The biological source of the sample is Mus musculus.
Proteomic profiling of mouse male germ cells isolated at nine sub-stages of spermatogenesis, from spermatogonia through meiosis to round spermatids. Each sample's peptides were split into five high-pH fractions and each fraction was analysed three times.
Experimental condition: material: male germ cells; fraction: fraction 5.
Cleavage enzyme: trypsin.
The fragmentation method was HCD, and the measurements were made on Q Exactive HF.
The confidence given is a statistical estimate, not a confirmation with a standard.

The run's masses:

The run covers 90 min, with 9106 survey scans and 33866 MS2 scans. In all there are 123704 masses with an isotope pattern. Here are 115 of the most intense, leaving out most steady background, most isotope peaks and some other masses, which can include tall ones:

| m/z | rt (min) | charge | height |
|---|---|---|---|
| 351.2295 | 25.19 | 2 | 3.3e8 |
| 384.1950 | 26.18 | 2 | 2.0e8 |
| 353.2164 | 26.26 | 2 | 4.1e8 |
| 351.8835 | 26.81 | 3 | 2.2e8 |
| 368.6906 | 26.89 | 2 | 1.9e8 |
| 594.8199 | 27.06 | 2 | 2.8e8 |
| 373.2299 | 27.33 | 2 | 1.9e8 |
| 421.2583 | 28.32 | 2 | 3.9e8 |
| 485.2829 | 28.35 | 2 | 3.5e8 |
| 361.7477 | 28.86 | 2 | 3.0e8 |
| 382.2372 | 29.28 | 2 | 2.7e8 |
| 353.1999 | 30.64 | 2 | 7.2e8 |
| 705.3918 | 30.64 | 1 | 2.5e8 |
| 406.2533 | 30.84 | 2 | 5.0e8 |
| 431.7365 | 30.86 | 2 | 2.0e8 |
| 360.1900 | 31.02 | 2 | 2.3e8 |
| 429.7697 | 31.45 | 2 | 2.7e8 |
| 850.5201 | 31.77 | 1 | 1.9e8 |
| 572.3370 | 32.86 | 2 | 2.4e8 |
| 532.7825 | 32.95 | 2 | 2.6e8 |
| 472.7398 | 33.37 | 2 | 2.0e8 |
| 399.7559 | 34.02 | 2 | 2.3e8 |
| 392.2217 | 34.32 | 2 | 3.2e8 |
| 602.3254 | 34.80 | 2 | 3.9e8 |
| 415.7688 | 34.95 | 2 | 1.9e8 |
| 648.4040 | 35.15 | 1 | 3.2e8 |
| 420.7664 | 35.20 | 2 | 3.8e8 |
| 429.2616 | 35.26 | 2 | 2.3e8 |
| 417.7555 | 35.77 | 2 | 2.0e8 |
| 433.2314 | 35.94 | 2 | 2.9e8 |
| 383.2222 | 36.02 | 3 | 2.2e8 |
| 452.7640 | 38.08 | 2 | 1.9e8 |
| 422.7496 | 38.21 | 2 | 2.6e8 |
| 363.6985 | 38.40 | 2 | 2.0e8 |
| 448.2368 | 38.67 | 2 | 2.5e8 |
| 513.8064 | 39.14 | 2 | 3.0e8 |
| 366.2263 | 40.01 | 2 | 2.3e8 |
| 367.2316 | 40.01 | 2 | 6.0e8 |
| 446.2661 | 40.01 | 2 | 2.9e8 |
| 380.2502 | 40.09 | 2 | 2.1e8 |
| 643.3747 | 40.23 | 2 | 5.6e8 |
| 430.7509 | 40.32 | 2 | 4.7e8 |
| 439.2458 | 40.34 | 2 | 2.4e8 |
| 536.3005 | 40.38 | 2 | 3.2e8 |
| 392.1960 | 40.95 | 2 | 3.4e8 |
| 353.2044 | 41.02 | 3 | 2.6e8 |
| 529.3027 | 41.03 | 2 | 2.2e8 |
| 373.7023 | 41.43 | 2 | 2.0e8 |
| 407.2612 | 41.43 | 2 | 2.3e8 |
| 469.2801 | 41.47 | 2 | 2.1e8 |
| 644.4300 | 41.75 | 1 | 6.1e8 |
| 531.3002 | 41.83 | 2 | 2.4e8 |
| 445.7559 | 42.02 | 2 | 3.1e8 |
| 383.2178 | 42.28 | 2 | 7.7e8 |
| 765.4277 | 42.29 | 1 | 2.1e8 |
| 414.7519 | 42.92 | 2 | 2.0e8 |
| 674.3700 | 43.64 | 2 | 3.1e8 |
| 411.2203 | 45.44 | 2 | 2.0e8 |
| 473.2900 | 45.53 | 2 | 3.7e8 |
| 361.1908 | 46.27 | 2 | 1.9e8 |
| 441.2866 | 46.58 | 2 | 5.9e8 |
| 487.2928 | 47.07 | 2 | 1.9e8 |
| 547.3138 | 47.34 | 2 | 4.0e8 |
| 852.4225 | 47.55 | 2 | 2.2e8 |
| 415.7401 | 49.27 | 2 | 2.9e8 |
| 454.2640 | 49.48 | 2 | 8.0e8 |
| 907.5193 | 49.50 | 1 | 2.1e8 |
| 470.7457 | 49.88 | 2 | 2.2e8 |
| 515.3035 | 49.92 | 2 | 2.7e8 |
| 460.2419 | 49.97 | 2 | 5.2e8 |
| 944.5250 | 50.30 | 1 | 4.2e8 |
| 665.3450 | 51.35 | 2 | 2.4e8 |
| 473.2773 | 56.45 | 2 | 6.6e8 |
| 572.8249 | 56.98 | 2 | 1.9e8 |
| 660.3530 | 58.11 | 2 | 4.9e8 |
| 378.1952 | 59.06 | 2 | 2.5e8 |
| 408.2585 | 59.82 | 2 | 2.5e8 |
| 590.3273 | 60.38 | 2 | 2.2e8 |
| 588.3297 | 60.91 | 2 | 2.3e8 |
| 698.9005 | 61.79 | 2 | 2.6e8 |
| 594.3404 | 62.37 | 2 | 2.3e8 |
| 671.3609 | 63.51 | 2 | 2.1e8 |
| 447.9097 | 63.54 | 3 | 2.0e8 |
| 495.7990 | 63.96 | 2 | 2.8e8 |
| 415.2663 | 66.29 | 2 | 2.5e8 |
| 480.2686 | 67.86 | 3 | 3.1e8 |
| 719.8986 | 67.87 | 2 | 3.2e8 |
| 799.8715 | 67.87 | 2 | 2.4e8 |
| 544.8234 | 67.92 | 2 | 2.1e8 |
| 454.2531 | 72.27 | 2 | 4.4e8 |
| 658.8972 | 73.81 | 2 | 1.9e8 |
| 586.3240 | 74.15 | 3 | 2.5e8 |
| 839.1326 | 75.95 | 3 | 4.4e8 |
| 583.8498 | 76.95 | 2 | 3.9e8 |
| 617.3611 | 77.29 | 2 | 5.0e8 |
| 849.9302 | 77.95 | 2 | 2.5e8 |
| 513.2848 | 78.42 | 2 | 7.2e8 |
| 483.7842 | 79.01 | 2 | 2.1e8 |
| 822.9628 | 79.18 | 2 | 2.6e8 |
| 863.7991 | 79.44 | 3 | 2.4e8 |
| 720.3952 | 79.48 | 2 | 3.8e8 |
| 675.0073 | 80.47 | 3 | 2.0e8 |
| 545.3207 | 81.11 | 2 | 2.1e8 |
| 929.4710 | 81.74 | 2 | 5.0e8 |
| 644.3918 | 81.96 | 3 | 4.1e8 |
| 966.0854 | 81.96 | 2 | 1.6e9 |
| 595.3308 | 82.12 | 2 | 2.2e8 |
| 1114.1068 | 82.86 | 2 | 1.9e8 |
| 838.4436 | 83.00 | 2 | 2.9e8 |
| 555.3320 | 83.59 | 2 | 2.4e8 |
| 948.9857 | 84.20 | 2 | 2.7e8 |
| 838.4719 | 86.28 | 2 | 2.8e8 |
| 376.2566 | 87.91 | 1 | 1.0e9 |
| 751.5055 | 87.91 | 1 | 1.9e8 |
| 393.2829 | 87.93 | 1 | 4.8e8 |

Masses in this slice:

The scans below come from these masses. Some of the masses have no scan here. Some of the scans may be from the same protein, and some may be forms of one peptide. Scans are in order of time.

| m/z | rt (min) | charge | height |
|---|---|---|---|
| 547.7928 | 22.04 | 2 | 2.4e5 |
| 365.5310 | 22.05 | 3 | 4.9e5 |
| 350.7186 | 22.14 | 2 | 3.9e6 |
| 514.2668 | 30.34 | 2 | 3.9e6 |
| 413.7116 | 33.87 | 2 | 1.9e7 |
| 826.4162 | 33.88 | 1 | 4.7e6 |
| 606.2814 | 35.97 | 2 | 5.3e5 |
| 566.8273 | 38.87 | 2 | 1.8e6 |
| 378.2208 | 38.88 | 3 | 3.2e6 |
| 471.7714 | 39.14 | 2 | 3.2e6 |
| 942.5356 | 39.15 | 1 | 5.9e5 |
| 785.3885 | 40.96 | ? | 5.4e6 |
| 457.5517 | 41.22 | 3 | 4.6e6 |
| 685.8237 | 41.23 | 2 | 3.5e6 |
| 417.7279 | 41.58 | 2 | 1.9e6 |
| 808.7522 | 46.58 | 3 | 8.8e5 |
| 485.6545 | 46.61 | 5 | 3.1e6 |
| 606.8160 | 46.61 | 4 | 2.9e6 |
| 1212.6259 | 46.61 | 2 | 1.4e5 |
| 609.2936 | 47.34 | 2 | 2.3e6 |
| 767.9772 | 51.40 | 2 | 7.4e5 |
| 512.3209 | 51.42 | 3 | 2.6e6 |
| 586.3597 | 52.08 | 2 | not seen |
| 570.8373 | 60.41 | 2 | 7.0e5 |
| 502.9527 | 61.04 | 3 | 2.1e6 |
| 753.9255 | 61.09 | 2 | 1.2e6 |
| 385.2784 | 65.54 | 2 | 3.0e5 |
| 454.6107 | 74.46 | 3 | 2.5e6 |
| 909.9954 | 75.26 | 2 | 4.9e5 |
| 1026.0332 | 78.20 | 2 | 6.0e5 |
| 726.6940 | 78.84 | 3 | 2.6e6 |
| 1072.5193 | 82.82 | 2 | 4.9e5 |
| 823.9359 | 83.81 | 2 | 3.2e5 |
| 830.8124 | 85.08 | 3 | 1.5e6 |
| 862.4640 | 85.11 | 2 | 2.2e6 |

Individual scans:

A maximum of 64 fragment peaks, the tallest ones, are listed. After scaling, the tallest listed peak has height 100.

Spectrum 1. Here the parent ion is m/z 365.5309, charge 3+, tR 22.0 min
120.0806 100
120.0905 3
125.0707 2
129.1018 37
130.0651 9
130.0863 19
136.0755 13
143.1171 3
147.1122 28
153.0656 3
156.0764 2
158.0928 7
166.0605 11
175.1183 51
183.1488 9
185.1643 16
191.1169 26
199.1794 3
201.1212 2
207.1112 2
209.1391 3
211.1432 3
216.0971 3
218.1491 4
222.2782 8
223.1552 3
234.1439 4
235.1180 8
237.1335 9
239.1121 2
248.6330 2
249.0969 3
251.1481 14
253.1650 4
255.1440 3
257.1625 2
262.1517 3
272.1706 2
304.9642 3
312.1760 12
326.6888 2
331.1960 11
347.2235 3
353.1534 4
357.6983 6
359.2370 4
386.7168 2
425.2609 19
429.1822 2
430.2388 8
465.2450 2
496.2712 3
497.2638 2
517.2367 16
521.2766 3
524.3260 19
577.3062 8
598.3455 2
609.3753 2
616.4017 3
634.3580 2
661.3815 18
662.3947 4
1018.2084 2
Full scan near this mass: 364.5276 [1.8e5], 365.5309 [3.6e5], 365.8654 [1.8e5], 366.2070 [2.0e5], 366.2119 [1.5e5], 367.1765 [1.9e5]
Ions assigned:
120.08 imm(F)
158.09 y1-NH3
175.12 y1
191.12 a2
209.14 internal HV-CO
216.10 internal SQ
223.16 internal LH-CO
237.13 internal HV
251.15 internal LH
312.18 y2
331.20 y5 2+
353.15 internal SQH
386.72 y6-NH3 2+
425.26 y3
524.33 y4
661.38 y5
Top candidate: AFSQHVLHR
ID confidence: good, 95%
Competing matches: none

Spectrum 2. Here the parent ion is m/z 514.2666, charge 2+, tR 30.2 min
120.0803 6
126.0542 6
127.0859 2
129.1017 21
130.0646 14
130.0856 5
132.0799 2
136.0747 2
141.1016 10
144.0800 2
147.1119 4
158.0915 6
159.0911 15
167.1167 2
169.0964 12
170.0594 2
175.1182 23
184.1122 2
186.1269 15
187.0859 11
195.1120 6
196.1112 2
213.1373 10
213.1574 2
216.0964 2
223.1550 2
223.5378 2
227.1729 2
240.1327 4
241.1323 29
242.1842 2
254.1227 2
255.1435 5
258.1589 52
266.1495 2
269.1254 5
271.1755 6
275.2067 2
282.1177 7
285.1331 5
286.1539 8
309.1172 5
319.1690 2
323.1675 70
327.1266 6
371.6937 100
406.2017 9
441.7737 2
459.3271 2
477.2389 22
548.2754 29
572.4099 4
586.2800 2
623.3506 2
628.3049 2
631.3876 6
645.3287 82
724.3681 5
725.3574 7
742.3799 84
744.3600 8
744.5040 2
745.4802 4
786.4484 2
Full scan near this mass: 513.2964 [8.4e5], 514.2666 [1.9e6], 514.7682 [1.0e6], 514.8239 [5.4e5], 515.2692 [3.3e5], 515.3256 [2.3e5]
Ions assigned:
141.10 internal PA-CO
158.09 y1-NH3
159.09 imm(W)
167.12 internal PP-CO
169.10 internal PA
175.12 y1
195.11 internal PP
216.10 internal ASG
240.13 internal PAA
258.16 a2
266.15 internal PPA
286.15 b2
319.17 y3
323.17 y7 2+
371.69 y8 2+
406.20 y4
477.24 y5
548.28 y6
628.30 y7-NH3
645.33 y7
724.37 y8-H2O
725.36 y8-NH3
742.38 y8
Top candidate: WVPPAASGSR
ID confidence: firm, 99%
Competing matches: none

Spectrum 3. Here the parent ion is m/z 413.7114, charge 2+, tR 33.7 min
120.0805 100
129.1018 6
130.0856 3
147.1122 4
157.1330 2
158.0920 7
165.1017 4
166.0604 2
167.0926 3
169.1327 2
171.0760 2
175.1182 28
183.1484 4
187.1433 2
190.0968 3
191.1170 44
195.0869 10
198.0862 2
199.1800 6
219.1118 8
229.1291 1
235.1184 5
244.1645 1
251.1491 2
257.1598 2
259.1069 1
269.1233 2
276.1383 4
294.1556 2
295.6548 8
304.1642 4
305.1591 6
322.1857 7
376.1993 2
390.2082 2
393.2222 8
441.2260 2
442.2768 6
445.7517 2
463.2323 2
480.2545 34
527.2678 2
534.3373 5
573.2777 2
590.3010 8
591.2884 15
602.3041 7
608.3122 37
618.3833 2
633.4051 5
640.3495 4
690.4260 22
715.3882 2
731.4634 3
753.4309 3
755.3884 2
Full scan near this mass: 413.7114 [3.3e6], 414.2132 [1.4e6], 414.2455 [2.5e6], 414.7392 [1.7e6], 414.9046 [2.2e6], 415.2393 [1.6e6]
Ions assigned:
120.08 imm(F)
158.09 y1-NH3
175.12 y1
191.12 a2
219.11 b2
295.65 y5-H2O 2+
305.16 y2-NH3
322.19 y2
376.20 y3-NH3
393.22 y3
463.23 y4-NH3
480.25 y4
590.30 y5-H2O
591.29 y5-NH3
608.31 y5
Top candidate: AFQSAFR
ID confidence: firm, 99%
Competing matches: none
Apparently also in the isolation window: HGVFLVR (2+), giving b2 195.09, b3 294.16, b4 441.23, y4 534.34, y5 633.41, y6 690.43

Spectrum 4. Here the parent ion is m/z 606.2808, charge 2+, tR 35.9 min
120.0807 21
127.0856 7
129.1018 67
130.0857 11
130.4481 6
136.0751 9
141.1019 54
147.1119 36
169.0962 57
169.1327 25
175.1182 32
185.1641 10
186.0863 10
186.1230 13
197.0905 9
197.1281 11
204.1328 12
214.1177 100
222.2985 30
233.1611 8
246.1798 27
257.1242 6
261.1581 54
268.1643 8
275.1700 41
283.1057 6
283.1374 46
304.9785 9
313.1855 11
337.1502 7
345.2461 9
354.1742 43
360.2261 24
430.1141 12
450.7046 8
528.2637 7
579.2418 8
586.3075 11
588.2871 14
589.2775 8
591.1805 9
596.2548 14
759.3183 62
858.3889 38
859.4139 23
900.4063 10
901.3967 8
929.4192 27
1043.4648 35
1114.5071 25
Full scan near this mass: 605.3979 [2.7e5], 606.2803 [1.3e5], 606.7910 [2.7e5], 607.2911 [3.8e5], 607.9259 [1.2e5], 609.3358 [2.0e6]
Ions assigned:
120.08 imm(F)
136.08 imm(Y)
141.10 a2
169.10 b2
175.12 y1
186.09 internal AN
257.12 internal ANA
283.14 b3
337.15 b4-NH3
354.17 b4
596.25 y4
759.32 y5
858.39 y6
929.42 y7
1043.46 y8
1114.51 y9
Top candidate: PANAVYFC(cam)NR
ID confidence: firm, 99%
Competing matches: none

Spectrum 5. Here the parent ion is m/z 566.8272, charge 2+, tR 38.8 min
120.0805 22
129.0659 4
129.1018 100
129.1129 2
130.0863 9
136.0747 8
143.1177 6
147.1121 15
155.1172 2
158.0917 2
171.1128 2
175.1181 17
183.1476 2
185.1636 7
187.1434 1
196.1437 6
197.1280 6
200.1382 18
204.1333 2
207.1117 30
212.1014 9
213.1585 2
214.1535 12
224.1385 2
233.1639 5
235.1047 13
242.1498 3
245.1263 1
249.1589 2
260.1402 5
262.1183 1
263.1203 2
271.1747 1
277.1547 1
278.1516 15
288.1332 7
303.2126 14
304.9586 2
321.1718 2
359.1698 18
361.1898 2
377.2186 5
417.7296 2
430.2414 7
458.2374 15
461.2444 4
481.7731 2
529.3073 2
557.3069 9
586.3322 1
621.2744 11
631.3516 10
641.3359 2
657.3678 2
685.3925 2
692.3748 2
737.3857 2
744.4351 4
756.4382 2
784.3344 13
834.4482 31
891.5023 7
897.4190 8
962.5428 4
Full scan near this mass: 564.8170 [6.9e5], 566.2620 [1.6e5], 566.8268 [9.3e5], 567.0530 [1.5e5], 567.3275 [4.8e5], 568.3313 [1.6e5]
Ions assigned:
120.08 imm(F)
129.10 y1-H2O
130.09 y1-NH3
143.12 a2
147.11 y1
171.11 b2
260.14 y2-H2O
278.15 y2
359.17 internal PNF
377.22 y3
417.73 y7 2+
458.24 internal PNFV
481.77 y8 2+
557.31 internal PNFVV
657.37 b6
756.44 b7
834.45 y7
962.54 y8
Top candidate: VAKPNFVVMK
ID confidence: firm, 99%
Competing matches: none

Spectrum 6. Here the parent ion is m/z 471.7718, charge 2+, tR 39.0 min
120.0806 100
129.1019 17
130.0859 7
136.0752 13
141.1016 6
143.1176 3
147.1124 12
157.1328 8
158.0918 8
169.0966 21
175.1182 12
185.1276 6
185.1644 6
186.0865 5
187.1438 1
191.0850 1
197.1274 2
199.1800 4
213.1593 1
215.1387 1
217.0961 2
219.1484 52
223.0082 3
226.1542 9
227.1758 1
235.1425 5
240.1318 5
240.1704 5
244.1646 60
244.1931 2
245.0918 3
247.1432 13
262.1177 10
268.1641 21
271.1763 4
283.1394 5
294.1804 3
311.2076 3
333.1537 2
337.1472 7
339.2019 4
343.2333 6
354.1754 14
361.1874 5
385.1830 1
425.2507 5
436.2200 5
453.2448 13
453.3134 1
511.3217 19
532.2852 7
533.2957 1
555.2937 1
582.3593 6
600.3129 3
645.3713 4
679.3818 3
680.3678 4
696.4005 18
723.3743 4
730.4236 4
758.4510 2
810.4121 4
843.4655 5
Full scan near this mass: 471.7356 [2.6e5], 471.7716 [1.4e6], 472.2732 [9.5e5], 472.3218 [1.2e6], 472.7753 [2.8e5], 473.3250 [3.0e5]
Ions assigned:
120.08 imm(F)
129.10 y1-H2O
130.09 y1-NH3
141.10 internal AP-CO
147.11 y1
158.09 internal NA-CO
169.10 internal AP
186.09 internal NA
197.13 internal VP
219.15 a2
226.15 y2-H2O
240.13 internal APA
244.16 y2
247.14 b2
262.12 internal FN
268.16 internal PAV
283.14 internal NAP
333.15 internal FNA
339.20 internal APAV
343.23 y3
354.18 internal NAPA
361.19 b3
511.32 y5
582.36 y6
600.31 b6
679.38 y7-NH3
696.40 y7
843.47 y8
Top candidate: VFNAPAVPK
ID confidence: firm, 99%
Competing matches: none

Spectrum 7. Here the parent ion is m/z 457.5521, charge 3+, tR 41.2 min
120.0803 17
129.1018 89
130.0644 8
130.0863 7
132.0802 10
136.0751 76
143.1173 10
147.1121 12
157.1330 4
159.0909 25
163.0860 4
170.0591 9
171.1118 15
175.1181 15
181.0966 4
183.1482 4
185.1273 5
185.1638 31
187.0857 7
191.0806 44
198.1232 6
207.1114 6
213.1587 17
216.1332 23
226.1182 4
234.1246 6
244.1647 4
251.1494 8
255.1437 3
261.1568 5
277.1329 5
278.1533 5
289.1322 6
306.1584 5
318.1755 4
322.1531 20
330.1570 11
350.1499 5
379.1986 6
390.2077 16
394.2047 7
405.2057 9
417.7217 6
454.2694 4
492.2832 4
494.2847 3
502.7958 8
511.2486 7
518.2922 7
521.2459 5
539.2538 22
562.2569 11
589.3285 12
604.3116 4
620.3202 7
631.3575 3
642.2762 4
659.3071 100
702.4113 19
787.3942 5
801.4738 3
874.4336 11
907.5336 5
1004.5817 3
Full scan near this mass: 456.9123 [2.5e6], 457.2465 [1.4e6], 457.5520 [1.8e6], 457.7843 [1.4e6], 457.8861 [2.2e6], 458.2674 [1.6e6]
Ions assigned:
120.08 imm(F)
136.08 imm(Y)
159.09 imm(W)
175.12 y1
198.12 internal SK-H2O
216.13 internal SK
322.15 a2
330.16 y6 2+
350.15 b2
390.21 y3
394.20 y7 2+
405.21 b6 2+
511.25 y9 2+
562.26 y5
642.28 y6-NH3
659.31 y6
787.39 y7
874.43 y8
Top candidate: YWFSKPGDQSR
ID confidence: firm, 99%
Competing matches: none

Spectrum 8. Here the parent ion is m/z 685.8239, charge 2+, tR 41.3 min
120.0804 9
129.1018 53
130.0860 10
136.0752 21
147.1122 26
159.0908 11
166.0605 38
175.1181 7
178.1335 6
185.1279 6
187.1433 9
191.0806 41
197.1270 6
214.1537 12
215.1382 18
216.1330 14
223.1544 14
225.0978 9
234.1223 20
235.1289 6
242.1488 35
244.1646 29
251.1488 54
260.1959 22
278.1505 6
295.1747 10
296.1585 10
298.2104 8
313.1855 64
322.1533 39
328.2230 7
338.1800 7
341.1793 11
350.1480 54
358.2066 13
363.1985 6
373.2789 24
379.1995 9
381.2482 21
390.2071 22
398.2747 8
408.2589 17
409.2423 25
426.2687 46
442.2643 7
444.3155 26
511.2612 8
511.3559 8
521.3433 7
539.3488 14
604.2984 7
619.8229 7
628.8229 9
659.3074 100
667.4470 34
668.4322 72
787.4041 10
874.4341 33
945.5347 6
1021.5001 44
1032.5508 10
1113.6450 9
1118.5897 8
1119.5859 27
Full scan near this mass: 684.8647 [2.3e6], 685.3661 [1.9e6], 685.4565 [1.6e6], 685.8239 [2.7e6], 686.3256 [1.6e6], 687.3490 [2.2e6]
Same neutral mass as scan 7, at another charge and at about the same time. Shared peaks include that scan's b2, y1, y3, y6, y7 and y8.
Ions assigned:
120.08 imm(F)
136.08 imm(Y)
159.09 imm(W)
175.12 y1
295.17 internal SKP-H2O
313.19 internal SKP
322.15 a2
350.15 b2
363.20 internal FSK
390.21 y3
604.30 y10 2+
659.31 y6
787.40 y7
874.43 y8
1021.50 y9
Top candidate: YWFSKPGDQSR
ID confidence: firm, 99%
Competing matches: none

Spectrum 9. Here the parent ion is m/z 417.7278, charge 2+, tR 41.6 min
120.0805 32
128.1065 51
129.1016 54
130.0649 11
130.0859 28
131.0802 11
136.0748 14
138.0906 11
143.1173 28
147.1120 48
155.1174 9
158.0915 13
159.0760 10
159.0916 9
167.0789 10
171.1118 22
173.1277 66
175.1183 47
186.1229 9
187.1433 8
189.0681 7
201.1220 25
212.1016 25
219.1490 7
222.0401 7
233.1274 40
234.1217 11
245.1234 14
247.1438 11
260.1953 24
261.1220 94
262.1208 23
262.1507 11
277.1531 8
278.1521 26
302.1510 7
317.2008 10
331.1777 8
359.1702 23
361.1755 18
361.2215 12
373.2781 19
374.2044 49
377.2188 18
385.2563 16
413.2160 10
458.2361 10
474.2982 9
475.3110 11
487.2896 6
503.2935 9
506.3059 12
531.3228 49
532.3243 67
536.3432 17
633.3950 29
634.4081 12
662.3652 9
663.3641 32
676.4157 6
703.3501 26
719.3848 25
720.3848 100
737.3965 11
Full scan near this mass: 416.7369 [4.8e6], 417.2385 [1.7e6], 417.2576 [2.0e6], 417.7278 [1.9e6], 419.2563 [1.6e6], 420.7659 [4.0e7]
Relative to scan 5, this peptide measures about 298.20 Da lighter. Shared peaks include scan 5's y1, y2 and y3. Moved by the same mass: that scan's b6 to 359.17 (b3 here), b7 to 458.24 (b4 here).
Ions assigned:
120.08 imm(F)
129.10 y1-H2O
130.09 y1-NH3
147.11 y1
212.10 b2
261.12 y2-NH3
278.15 y2
331.18 a3
359.17 b3
377.22 y3
458.24 b4
737.40 y6
Top candidate: PNFVVMK
ID confidence: firm, 99%
Competing matches: none

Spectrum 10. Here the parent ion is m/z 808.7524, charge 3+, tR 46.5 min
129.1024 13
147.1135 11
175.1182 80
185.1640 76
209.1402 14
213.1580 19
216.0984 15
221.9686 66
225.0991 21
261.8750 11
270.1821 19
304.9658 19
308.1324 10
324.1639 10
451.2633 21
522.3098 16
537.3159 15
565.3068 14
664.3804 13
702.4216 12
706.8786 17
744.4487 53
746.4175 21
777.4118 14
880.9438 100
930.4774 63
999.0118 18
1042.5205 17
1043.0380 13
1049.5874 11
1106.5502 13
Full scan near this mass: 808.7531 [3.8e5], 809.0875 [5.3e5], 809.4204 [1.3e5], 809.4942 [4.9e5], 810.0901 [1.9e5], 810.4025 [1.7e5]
Ions assigned:
175.12 y1
185.16 a2
213.16 b2
216.10 internal QS
225.10 internal SH
324.16 internal SHV
451.26 y3
537.32 a5
565.31 b5
664.38 b6
706.88 y11 2+
746.42 y6
880.94 y14 2+
930.48 y15 2+
999.01 y16 2+
1042.52 y17 2+
1106.55 y18 2+
Top candidate: LVQSHVANYPFHERPPTYLR
ID confidence: good, 90%
Competing matches: none

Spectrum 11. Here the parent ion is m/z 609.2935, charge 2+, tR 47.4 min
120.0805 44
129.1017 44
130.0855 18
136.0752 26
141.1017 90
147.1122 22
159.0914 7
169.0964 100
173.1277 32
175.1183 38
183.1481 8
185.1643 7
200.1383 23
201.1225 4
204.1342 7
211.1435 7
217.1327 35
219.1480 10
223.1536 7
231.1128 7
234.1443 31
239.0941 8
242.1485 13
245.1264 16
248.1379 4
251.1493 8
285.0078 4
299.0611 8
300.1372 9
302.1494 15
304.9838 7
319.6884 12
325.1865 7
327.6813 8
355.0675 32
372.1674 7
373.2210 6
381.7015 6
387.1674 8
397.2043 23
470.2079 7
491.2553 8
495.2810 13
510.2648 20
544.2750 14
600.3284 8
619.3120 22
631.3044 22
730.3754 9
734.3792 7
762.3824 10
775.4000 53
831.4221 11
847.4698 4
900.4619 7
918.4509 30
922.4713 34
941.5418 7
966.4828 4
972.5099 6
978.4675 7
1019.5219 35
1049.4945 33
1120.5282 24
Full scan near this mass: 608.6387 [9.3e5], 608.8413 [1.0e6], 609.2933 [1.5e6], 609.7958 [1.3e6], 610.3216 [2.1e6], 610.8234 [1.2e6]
Ions assigned:
120.08 imm(F)
129.10 y1-H2O
130.09 y1-NH3
136.08 imm(Y)
141.10 a2
147.11 y1
169.10 b2
173.13 internal TV-CO
201.12 internal TV
234.14 y2
300.14 b3
387.17 b4
397.20 y3
470.21 b5-H2O
544.28 y4
631.30 y5
730.38 y6
831.42 y7
918.45 y8
1049.49 y9
1120.53 y10
Top candidate: PAMSTVSFYSK
ID confidence: firm, 99%
Competing matches: none

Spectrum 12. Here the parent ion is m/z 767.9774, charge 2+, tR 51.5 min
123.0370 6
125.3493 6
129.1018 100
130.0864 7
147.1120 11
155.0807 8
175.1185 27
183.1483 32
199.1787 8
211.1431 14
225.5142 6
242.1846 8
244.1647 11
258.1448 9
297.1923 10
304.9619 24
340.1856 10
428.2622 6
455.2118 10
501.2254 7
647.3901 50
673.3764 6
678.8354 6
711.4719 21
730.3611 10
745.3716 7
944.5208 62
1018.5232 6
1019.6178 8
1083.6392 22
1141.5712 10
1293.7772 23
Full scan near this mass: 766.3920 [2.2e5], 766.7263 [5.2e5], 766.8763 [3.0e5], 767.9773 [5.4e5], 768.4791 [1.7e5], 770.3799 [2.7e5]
Ions assigned:
129.10 y1-H2O
130.09 y1-NH3
147.11 y1
242.18 b2
258.14 y2-NH3
340.19 b6-NH3 2+
455.21 internal PLED
647.39 y11 2+
711.47 y6
1083.64 y9
1293.78 y11
Top candidate: KLPLEDKPLLLQK
ID confidence: good, 90%
Competing matches: none

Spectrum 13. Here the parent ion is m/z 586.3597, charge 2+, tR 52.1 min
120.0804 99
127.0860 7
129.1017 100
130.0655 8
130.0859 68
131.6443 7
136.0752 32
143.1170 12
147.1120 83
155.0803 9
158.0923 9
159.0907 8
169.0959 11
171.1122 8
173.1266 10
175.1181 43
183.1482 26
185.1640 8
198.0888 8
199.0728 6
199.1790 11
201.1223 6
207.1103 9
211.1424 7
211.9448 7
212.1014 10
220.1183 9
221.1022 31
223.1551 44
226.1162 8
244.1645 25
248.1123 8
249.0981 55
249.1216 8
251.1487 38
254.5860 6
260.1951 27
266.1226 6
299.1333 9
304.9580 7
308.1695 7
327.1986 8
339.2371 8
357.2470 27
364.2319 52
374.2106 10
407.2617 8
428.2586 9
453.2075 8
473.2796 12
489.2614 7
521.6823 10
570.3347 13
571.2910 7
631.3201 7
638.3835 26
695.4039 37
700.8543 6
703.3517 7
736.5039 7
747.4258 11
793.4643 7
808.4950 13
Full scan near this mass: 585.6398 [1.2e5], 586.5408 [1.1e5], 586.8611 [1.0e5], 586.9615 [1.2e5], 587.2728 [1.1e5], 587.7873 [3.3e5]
Ions assigned:
129.10 y1-H2O
130.09 y1-NH3
147.11 y1
199.18 a2
260.20 y2
308.17 internal HLG
339.24 y3-H2O
357.25 y3
364.23 b3
473.28 y9 2+
638.38 y6
695.40 y7
808.50 y8
Top candidate: LLHLGPPSPLK
ID confidence: firm, 99%
Competing matches: none

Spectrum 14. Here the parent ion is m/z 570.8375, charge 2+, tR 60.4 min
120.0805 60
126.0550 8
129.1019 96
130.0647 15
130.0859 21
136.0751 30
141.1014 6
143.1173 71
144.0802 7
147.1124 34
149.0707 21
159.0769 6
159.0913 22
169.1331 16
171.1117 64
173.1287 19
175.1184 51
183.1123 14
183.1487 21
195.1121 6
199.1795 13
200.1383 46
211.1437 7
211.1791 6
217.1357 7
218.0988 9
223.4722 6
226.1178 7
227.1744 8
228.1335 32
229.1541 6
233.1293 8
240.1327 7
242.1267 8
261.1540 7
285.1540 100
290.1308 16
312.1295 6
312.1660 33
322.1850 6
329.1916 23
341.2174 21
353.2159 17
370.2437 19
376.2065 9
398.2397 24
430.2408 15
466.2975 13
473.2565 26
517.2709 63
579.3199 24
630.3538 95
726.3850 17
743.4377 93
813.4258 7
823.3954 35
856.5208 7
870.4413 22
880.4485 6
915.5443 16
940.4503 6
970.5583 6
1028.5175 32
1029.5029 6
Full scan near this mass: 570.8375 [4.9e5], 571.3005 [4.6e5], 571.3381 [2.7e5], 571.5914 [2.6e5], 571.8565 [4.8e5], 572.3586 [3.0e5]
Ions assigned:
143.12 a2
171.11 b2
175.12 y1
199.18 internal IL-CO
200.14 internal IN-CO
227.17 internal IL
228.13 internal IN
285.15 b3
312.17 y3-NH3
329.19 y3
341.22 internal INI
370.24 a4
398.24 b4
430.24 y4
517.27 y5
630.35 y6
743.44 y7
856.52 y8
970.56 y9
Top candidate: GINILISTPGR
ID confidence: firm, 99%
Competing matches: none
Apparently also in the isolation window: IGTGSFGTVFR (2+), giving y2 322.19, y5 579.32, y6 726.39, y7 813.43, y8 870.44, y10 1028.52

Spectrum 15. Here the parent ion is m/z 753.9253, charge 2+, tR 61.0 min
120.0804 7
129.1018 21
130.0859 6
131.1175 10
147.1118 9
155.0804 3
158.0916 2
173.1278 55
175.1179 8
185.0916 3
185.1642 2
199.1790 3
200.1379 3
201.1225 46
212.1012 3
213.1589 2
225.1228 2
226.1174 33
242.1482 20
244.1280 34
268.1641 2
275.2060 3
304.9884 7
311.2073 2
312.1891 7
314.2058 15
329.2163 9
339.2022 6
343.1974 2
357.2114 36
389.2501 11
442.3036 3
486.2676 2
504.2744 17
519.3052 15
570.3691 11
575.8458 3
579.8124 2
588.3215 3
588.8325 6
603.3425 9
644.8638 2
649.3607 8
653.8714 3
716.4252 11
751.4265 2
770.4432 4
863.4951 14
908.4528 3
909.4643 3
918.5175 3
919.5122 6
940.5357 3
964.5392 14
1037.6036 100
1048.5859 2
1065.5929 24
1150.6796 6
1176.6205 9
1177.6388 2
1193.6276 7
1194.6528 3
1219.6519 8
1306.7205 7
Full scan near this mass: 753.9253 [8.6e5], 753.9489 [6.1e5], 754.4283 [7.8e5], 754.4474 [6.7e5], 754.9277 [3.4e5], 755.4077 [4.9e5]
Ions assigned:
120.08 imm(F)
129.10 y1-H2O
130.09 y1-NH3
147.11 y1
173.13 a2
201.12 b2
275.21 y2
314.21 b3
343.20 internal LQT
389.25 y3
486.27 y4-H2O
504.27 y4
588.32 y10-H2O 2+
603.34 y5
644.86 y11-H2O 2+
653.87 y11 2+
716.43 y6
863.50 y7
964.54 y8
1065.59 y9
1176.62 y10-NH3
1306.72 y11
Top candidate: SLLQTTFLVDNKK
ID confidence: firm, 99%
Competing matches: none

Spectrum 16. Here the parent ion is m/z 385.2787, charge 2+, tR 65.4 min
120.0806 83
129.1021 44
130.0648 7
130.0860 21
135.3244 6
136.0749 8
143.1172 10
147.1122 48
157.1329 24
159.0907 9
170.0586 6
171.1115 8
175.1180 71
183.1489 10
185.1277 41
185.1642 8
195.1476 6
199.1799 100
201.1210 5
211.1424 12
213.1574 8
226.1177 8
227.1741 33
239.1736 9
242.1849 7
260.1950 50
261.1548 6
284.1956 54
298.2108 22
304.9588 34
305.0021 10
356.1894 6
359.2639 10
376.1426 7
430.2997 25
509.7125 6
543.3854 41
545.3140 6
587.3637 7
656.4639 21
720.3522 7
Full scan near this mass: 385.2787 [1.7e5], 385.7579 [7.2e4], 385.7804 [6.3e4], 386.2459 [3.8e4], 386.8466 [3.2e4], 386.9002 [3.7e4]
Ions assigned:
129.10 y1-H2O
130.09 y1-NH3
147.11 y1
199.18 a2
227.17 b2
242.18 y2-H2O
260.20 y2
284.20 internal LAV
298.21 internal LLA
359.26 y3
430.30 y4
543.39 y5
656.46 y6
Top candidate: LLLAVLK
ID confidence: good, 95%
Competing matches: none

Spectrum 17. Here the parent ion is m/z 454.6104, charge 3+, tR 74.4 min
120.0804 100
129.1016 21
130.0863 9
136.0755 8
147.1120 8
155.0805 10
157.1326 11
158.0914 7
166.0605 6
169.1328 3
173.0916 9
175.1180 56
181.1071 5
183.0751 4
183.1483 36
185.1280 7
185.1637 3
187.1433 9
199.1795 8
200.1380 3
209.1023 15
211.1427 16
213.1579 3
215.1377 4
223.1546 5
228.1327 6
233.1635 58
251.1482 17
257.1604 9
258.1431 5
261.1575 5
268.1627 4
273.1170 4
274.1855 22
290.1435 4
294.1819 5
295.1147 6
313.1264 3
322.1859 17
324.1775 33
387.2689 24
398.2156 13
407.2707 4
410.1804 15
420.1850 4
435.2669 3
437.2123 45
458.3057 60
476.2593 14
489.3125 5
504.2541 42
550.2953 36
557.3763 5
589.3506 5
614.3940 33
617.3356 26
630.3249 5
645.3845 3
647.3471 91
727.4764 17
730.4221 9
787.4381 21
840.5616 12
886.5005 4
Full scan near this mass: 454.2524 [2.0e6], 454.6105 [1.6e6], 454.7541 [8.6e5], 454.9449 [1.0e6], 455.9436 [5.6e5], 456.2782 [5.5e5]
Ions assigned:
158.09 y1-NH3
173.09 a2
175.12 y1
183.08 b2-H2O
228.13 internal GVA
257.16 y2-NH3
274.19 y2
322.19 internal IAH
387.27 y3
435.27 internal IAHL
458.31 y4
489.31 y9 2+
504.25 b5-H2O
557.38 y5
614.39 y6
617.34 b6-H2O
727.48 y7
730.42 b7-H2O
787.44 b8-H2O
840.56 y8
886.50 b9-H2O
Top candidate: EAIAHLLGVALVR
ID confidence: firm, 99%
Competing matches: none

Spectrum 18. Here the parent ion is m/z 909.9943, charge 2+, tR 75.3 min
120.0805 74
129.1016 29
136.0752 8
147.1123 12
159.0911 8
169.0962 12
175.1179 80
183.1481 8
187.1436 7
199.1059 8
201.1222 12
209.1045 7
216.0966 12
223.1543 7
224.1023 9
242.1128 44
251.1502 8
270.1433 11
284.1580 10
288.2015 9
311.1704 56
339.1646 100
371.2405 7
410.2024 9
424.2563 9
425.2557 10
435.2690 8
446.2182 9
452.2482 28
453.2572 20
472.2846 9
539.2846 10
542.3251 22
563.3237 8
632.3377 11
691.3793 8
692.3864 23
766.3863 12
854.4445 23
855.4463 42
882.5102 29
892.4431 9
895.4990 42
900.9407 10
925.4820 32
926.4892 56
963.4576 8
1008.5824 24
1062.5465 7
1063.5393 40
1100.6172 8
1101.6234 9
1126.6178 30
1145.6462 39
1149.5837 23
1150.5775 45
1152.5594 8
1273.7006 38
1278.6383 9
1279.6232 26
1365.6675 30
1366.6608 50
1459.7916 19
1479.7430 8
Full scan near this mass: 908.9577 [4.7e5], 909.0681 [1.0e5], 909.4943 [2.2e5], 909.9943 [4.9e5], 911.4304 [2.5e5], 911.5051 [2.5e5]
Ions assigned:
120.08 imm(F)
136.08 imm(Y)
175.12 y1
242.11 b3-H2O
371.24 y3
446.22 b5
895.50 y7
1008.58 y8
1145.65 y9
1273.70 y10
1459.79 y12
Top candidate: GTTVSVQHLFYTLPVR selected as M+1
ID confidence: firm, 99%
Competing matches: none

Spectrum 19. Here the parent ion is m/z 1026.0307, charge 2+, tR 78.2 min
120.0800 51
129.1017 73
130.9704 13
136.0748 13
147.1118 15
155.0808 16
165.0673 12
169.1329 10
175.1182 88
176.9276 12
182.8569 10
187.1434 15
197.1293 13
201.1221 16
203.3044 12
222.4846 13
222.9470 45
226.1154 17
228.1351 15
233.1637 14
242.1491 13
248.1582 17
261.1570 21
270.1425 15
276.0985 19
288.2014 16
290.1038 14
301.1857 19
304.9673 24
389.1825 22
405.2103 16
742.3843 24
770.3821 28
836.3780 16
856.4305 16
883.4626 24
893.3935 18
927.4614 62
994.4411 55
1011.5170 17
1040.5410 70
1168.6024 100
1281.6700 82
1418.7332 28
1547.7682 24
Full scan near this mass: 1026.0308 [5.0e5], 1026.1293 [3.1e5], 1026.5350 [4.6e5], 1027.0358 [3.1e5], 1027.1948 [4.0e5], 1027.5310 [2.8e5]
Ions assigned:
120.08 imm(F)
136.07 imm(Y)
175.12 y1
233.16 a2
242.15 internal LQ
261.16 b2
405.21 b4
742.38 y6
770.38 b7
856.43 y7
883.46 b8
927.46 y8
1011.52 b9
1040.54 y9
1168.60 y10
1281.67 y11
1418.73 y12
1547.77 y13
Top candidate: LFGSVEHLQLANSYGLFR
ID confidence: firm, 99%
Competing matches: none

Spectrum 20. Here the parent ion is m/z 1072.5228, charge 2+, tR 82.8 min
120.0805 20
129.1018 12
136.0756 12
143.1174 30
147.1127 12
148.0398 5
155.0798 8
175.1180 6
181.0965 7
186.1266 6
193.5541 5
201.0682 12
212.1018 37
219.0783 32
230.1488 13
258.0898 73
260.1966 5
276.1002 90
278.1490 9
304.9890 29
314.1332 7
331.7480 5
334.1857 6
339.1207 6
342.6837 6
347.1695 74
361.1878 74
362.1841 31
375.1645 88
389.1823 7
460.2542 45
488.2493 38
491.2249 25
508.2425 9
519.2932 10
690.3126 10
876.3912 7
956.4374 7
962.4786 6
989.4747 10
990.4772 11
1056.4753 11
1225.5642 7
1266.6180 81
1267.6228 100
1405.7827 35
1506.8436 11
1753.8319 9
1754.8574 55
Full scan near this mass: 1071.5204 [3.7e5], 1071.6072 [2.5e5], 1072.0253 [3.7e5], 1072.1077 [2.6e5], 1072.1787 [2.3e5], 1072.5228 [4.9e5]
Ions assigned:
120.08 imm(F)
129.10 y1-H2O
136.08 imm(Y)
147.11 y1
201.07 b2-H2O
212.10 internal PGG
219.08 b2
258.09 b3-H2O
276.10 b3
278.15 y2
361.19 a4
375.16 internal PGGY
389.18 b4
488.25 internal PGGYL
519.29 y4
962.48 y17 2+
1056.48 y8
1266.62 y10
1267.62 y10 isotope
1753.83 y15
Top candidate: MSGIPGGYLPLTEC(cam)FQIMK selected as M+2
ID confidence: good, 90%
Competing matches: none

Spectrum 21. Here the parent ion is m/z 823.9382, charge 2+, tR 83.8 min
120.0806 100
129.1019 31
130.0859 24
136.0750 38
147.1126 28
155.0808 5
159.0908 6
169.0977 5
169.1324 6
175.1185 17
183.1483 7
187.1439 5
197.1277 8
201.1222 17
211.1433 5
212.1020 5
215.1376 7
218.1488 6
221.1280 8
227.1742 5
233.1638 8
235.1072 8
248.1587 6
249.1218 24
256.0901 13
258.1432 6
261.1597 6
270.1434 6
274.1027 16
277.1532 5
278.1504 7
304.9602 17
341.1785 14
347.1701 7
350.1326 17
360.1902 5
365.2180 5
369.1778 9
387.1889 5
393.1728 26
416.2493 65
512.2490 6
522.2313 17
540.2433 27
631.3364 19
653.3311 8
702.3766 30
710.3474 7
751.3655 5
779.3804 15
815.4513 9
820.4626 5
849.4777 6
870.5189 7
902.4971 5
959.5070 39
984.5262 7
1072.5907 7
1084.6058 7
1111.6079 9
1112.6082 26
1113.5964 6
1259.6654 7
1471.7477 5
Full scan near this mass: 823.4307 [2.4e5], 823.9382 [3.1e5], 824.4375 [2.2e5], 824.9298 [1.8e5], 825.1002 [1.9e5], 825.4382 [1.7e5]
Ions assigned: -
Top candidate: no peptide assigned

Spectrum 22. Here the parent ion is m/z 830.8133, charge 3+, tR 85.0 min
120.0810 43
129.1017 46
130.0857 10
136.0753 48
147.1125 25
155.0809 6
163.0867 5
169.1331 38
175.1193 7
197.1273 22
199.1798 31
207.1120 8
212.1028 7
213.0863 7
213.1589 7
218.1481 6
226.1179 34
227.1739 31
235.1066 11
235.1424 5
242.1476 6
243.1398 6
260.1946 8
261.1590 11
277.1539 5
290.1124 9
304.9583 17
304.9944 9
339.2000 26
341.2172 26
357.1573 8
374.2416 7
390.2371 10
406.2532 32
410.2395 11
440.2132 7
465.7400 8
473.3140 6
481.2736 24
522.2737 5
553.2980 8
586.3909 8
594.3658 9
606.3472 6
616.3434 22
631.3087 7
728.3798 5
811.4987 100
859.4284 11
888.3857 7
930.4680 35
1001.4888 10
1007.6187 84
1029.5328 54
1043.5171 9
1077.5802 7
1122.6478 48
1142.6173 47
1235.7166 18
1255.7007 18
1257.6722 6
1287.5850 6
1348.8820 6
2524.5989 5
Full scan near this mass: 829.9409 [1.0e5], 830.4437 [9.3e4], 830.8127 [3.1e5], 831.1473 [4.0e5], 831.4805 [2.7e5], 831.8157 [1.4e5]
Ions assigned:
129.10 y1-H2O
130.09 y1-NH3
147.11 y1
169.13 internal PV-CO
197.13 internal PV
199.18 internal LL-CO
213.09 internal DP
213.16 internal VL
218.15 y2
226.12 internal PQ
227.17 internal LL
242.15 internal QI
339.20 internal PQI
406.25 y8 2+
410.24 internal PQIA
465.74 b9 2+
481.27 internal PQIAA
586.39 y6
728.38 b7
811.50 y8
859.43 b8
930.47 b9
1007.62 y10
1029.53 b10
1122.65 y11
1142.62 b11
1235.72 y12
1255.70 b12
Top candidate: VKGQVSEMAVLLIDPVPQIAALAK
ID confidence: firm, 99%
Competing matches: none

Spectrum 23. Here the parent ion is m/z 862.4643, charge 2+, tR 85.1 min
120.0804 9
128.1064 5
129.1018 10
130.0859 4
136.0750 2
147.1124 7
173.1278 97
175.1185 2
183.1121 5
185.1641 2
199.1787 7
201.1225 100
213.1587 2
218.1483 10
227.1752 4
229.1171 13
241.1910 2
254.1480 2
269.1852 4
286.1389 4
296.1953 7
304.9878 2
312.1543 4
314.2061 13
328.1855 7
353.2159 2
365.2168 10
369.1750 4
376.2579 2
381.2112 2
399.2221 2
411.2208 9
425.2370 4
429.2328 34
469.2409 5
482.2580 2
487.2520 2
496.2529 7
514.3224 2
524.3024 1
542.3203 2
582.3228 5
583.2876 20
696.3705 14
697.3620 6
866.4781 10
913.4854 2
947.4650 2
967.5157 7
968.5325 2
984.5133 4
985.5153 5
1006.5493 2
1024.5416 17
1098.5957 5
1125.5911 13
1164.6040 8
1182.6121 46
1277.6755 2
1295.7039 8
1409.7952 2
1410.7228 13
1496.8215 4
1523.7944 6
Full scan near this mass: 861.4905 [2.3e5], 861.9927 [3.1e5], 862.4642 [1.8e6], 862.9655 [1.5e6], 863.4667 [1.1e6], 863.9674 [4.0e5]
Ions assigned:
120.08 imm(F)
129.10 y1-H2O
130.09 y1-NH3
147.11 y1
173.13 a2
183.11 b2-H2O
185.16 internal VL-CO
199.18 internal IL-CO
201.12 b2
213.16 internal VL
218.15 y2
227.18 internal IL
229.12 internal LD
286.14 internal DIG
296.20 b3-H2O
314.21 b3
328.19 internal VLD
365.22 y3
399.22 internal LDIG
411.22 b4-H2O
429.23 b4
496.25 y4
514.32 a5
524.30 b5-H2O
542.32 b5
583.29 y5
696.37 y6
866.48 y8
967.52 y9
1024.54 y10
1125.59 y11
1164.60 y12-H2O
1182.61 y12
1277.68 y13-H2O
1295.70 y13
1410.72 y14
1523.79 y15
Top candidate: TVLDIGTGTGILSMFAK
ID confidence: firm, 99%
Competing matches: none

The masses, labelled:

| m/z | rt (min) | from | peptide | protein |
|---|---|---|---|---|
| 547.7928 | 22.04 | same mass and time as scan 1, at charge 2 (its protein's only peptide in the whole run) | AFSQHVLHR | Eogt (rests on one peptide) |
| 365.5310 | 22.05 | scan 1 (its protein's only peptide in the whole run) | AFSQHVLHR | Eogt (rests on one peptide) |
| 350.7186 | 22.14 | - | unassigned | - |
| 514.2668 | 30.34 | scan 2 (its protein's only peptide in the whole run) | WVPPAASGSR | Rad51ap1 (rests on one peptide) |
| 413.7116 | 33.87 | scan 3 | AFQSAFR | Ncapd2 |
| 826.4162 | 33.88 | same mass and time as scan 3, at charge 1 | AFQSAFR | Ncapd2 |
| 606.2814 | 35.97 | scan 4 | PANAVYFC(cam)NR | Sgta |
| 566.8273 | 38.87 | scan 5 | VAKPNFVVMK | Naa35 |
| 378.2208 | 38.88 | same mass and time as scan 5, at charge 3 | VAKPNFVVMK | Naa35 |
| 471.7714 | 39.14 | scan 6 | VFNAPAVPK | Pttg1 |
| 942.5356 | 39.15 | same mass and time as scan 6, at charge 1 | VFNAPAVPK | Pttg1 |
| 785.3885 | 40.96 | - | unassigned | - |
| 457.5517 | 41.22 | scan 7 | YWFSKPGDQSR | Lmf2 |
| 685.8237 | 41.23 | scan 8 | YWFSKPGDQSR | Lmf2 |
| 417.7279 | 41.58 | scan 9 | PNFVVMK | Naa35 |
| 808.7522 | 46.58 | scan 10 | LVQSHVANYPFHERPPTYLR | Lmf2 |
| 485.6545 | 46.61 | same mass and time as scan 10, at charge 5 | LVQSHVANYPFHERPPTYLR | Lmf2 |
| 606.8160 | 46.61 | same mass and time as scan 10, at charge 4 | LVQSHVANYPFHERPPTYLR | Lmf2 |
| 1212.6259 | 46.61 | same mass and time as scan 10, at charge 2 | LVQSHVANYPFHERPPTYLR | Lmf2 |
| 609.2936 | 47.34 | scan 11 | PAMSTVSFYSK | Esco2 |
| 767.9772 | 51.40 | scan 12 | KLPLEDKPLLLQK | Esco2 |
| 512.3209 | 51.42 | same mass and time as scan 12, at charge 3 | KLPLEDKPLLLQK | Esco2 |
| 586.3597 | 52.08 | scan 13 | LLHLGPPSPLK | Pttg1 |
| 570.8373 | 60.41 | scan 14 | GINILISTPGR | Ddx31 |
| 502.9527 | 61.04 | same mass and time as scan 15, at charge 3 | SLLQTTFLVDNKK | Naa35 |
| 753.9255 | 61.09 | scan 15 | SLLQTTFLVDNKK | Naa35 |
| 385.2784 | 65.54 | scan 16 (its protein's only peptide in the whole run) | LLLAVLK | Pms2 (or a close relative) (rests on one peptide) |
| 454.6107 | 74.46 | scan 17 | EAIAHLLGVALVR | Ncapd2 |
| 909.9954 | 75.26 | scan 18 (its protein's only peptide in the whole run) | GTTVSVQHLFYTLPVR selected as M+1 | Pms2 (rests on one peptide) |
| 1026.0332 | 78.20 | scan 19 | LFGSVEHLQLANSYGLFR | Lmf2 |
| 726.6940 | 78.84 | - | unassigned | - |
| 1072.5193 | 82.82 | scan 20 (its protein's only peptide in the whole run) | MSGIPGGYLPLTEC(cam)FQIMK selected as M+2 | Prmt9 (rests on one peptide) |
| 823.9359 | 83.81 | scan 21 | unassigned | - |
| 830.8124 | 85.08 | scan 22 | VKGQVSEMAVLLIDPVPQIAALAK | Ncapd2 |
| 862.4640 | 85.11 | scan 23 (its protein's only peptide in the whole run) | TVLDIGTGTGILSMFAK | Prmt9 (rests on one peptide) |

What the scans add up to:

- Scans 3, 17 and 22: 3 peptides of Condensin complex subunit 1 (Ncapd2, Q8K2Z4). These scans cover residues 43-49, 221-233 and 1117-1140 of its 1392 residues.
- Scans 5, 9 and 15: 3 peptides of N-alpha-acetyltransferase 35, NatC auxiliary subunit (Naa35, Q6PHQ8). These scans cover residues 369-381 and 686-695 of its 725 residues.
- Scans 6 and 13: 2 peptides of Securin (Pttg1, Q9CQJ7). These scans cover residues 47-55 and 155-165 of its 199 residues.
- Scans 7, 8, 10 and 19: 3 peptides of Lipase maturation factor 2 (Lmf2, Q8C3X8). These scans cover residues 438-455, 538-557 and 563-573 of its 702 residues.
- Scans 11 and 12: 2 peptides of N-acetyltransferase ESCO2 (Esco2, Q8CIB9). These scans cover residues 89-99 and 231-243 of its 592 residues.
- Scans 16 and 18: 2 peptides of Mismatch repair endonuclease PMS2 (Pms2, P54279). These scans cover residues 154-169 and 350-356 of its 859 residues. 1 of the peptides could also come from a close relative.
- Scans 20 and 23: 2 peptides of Protein arginine N-methyltransferase 9 (Prmt9, Q3U3W5). These scans cover residues 180-196 and 357-375 of its 846 residues.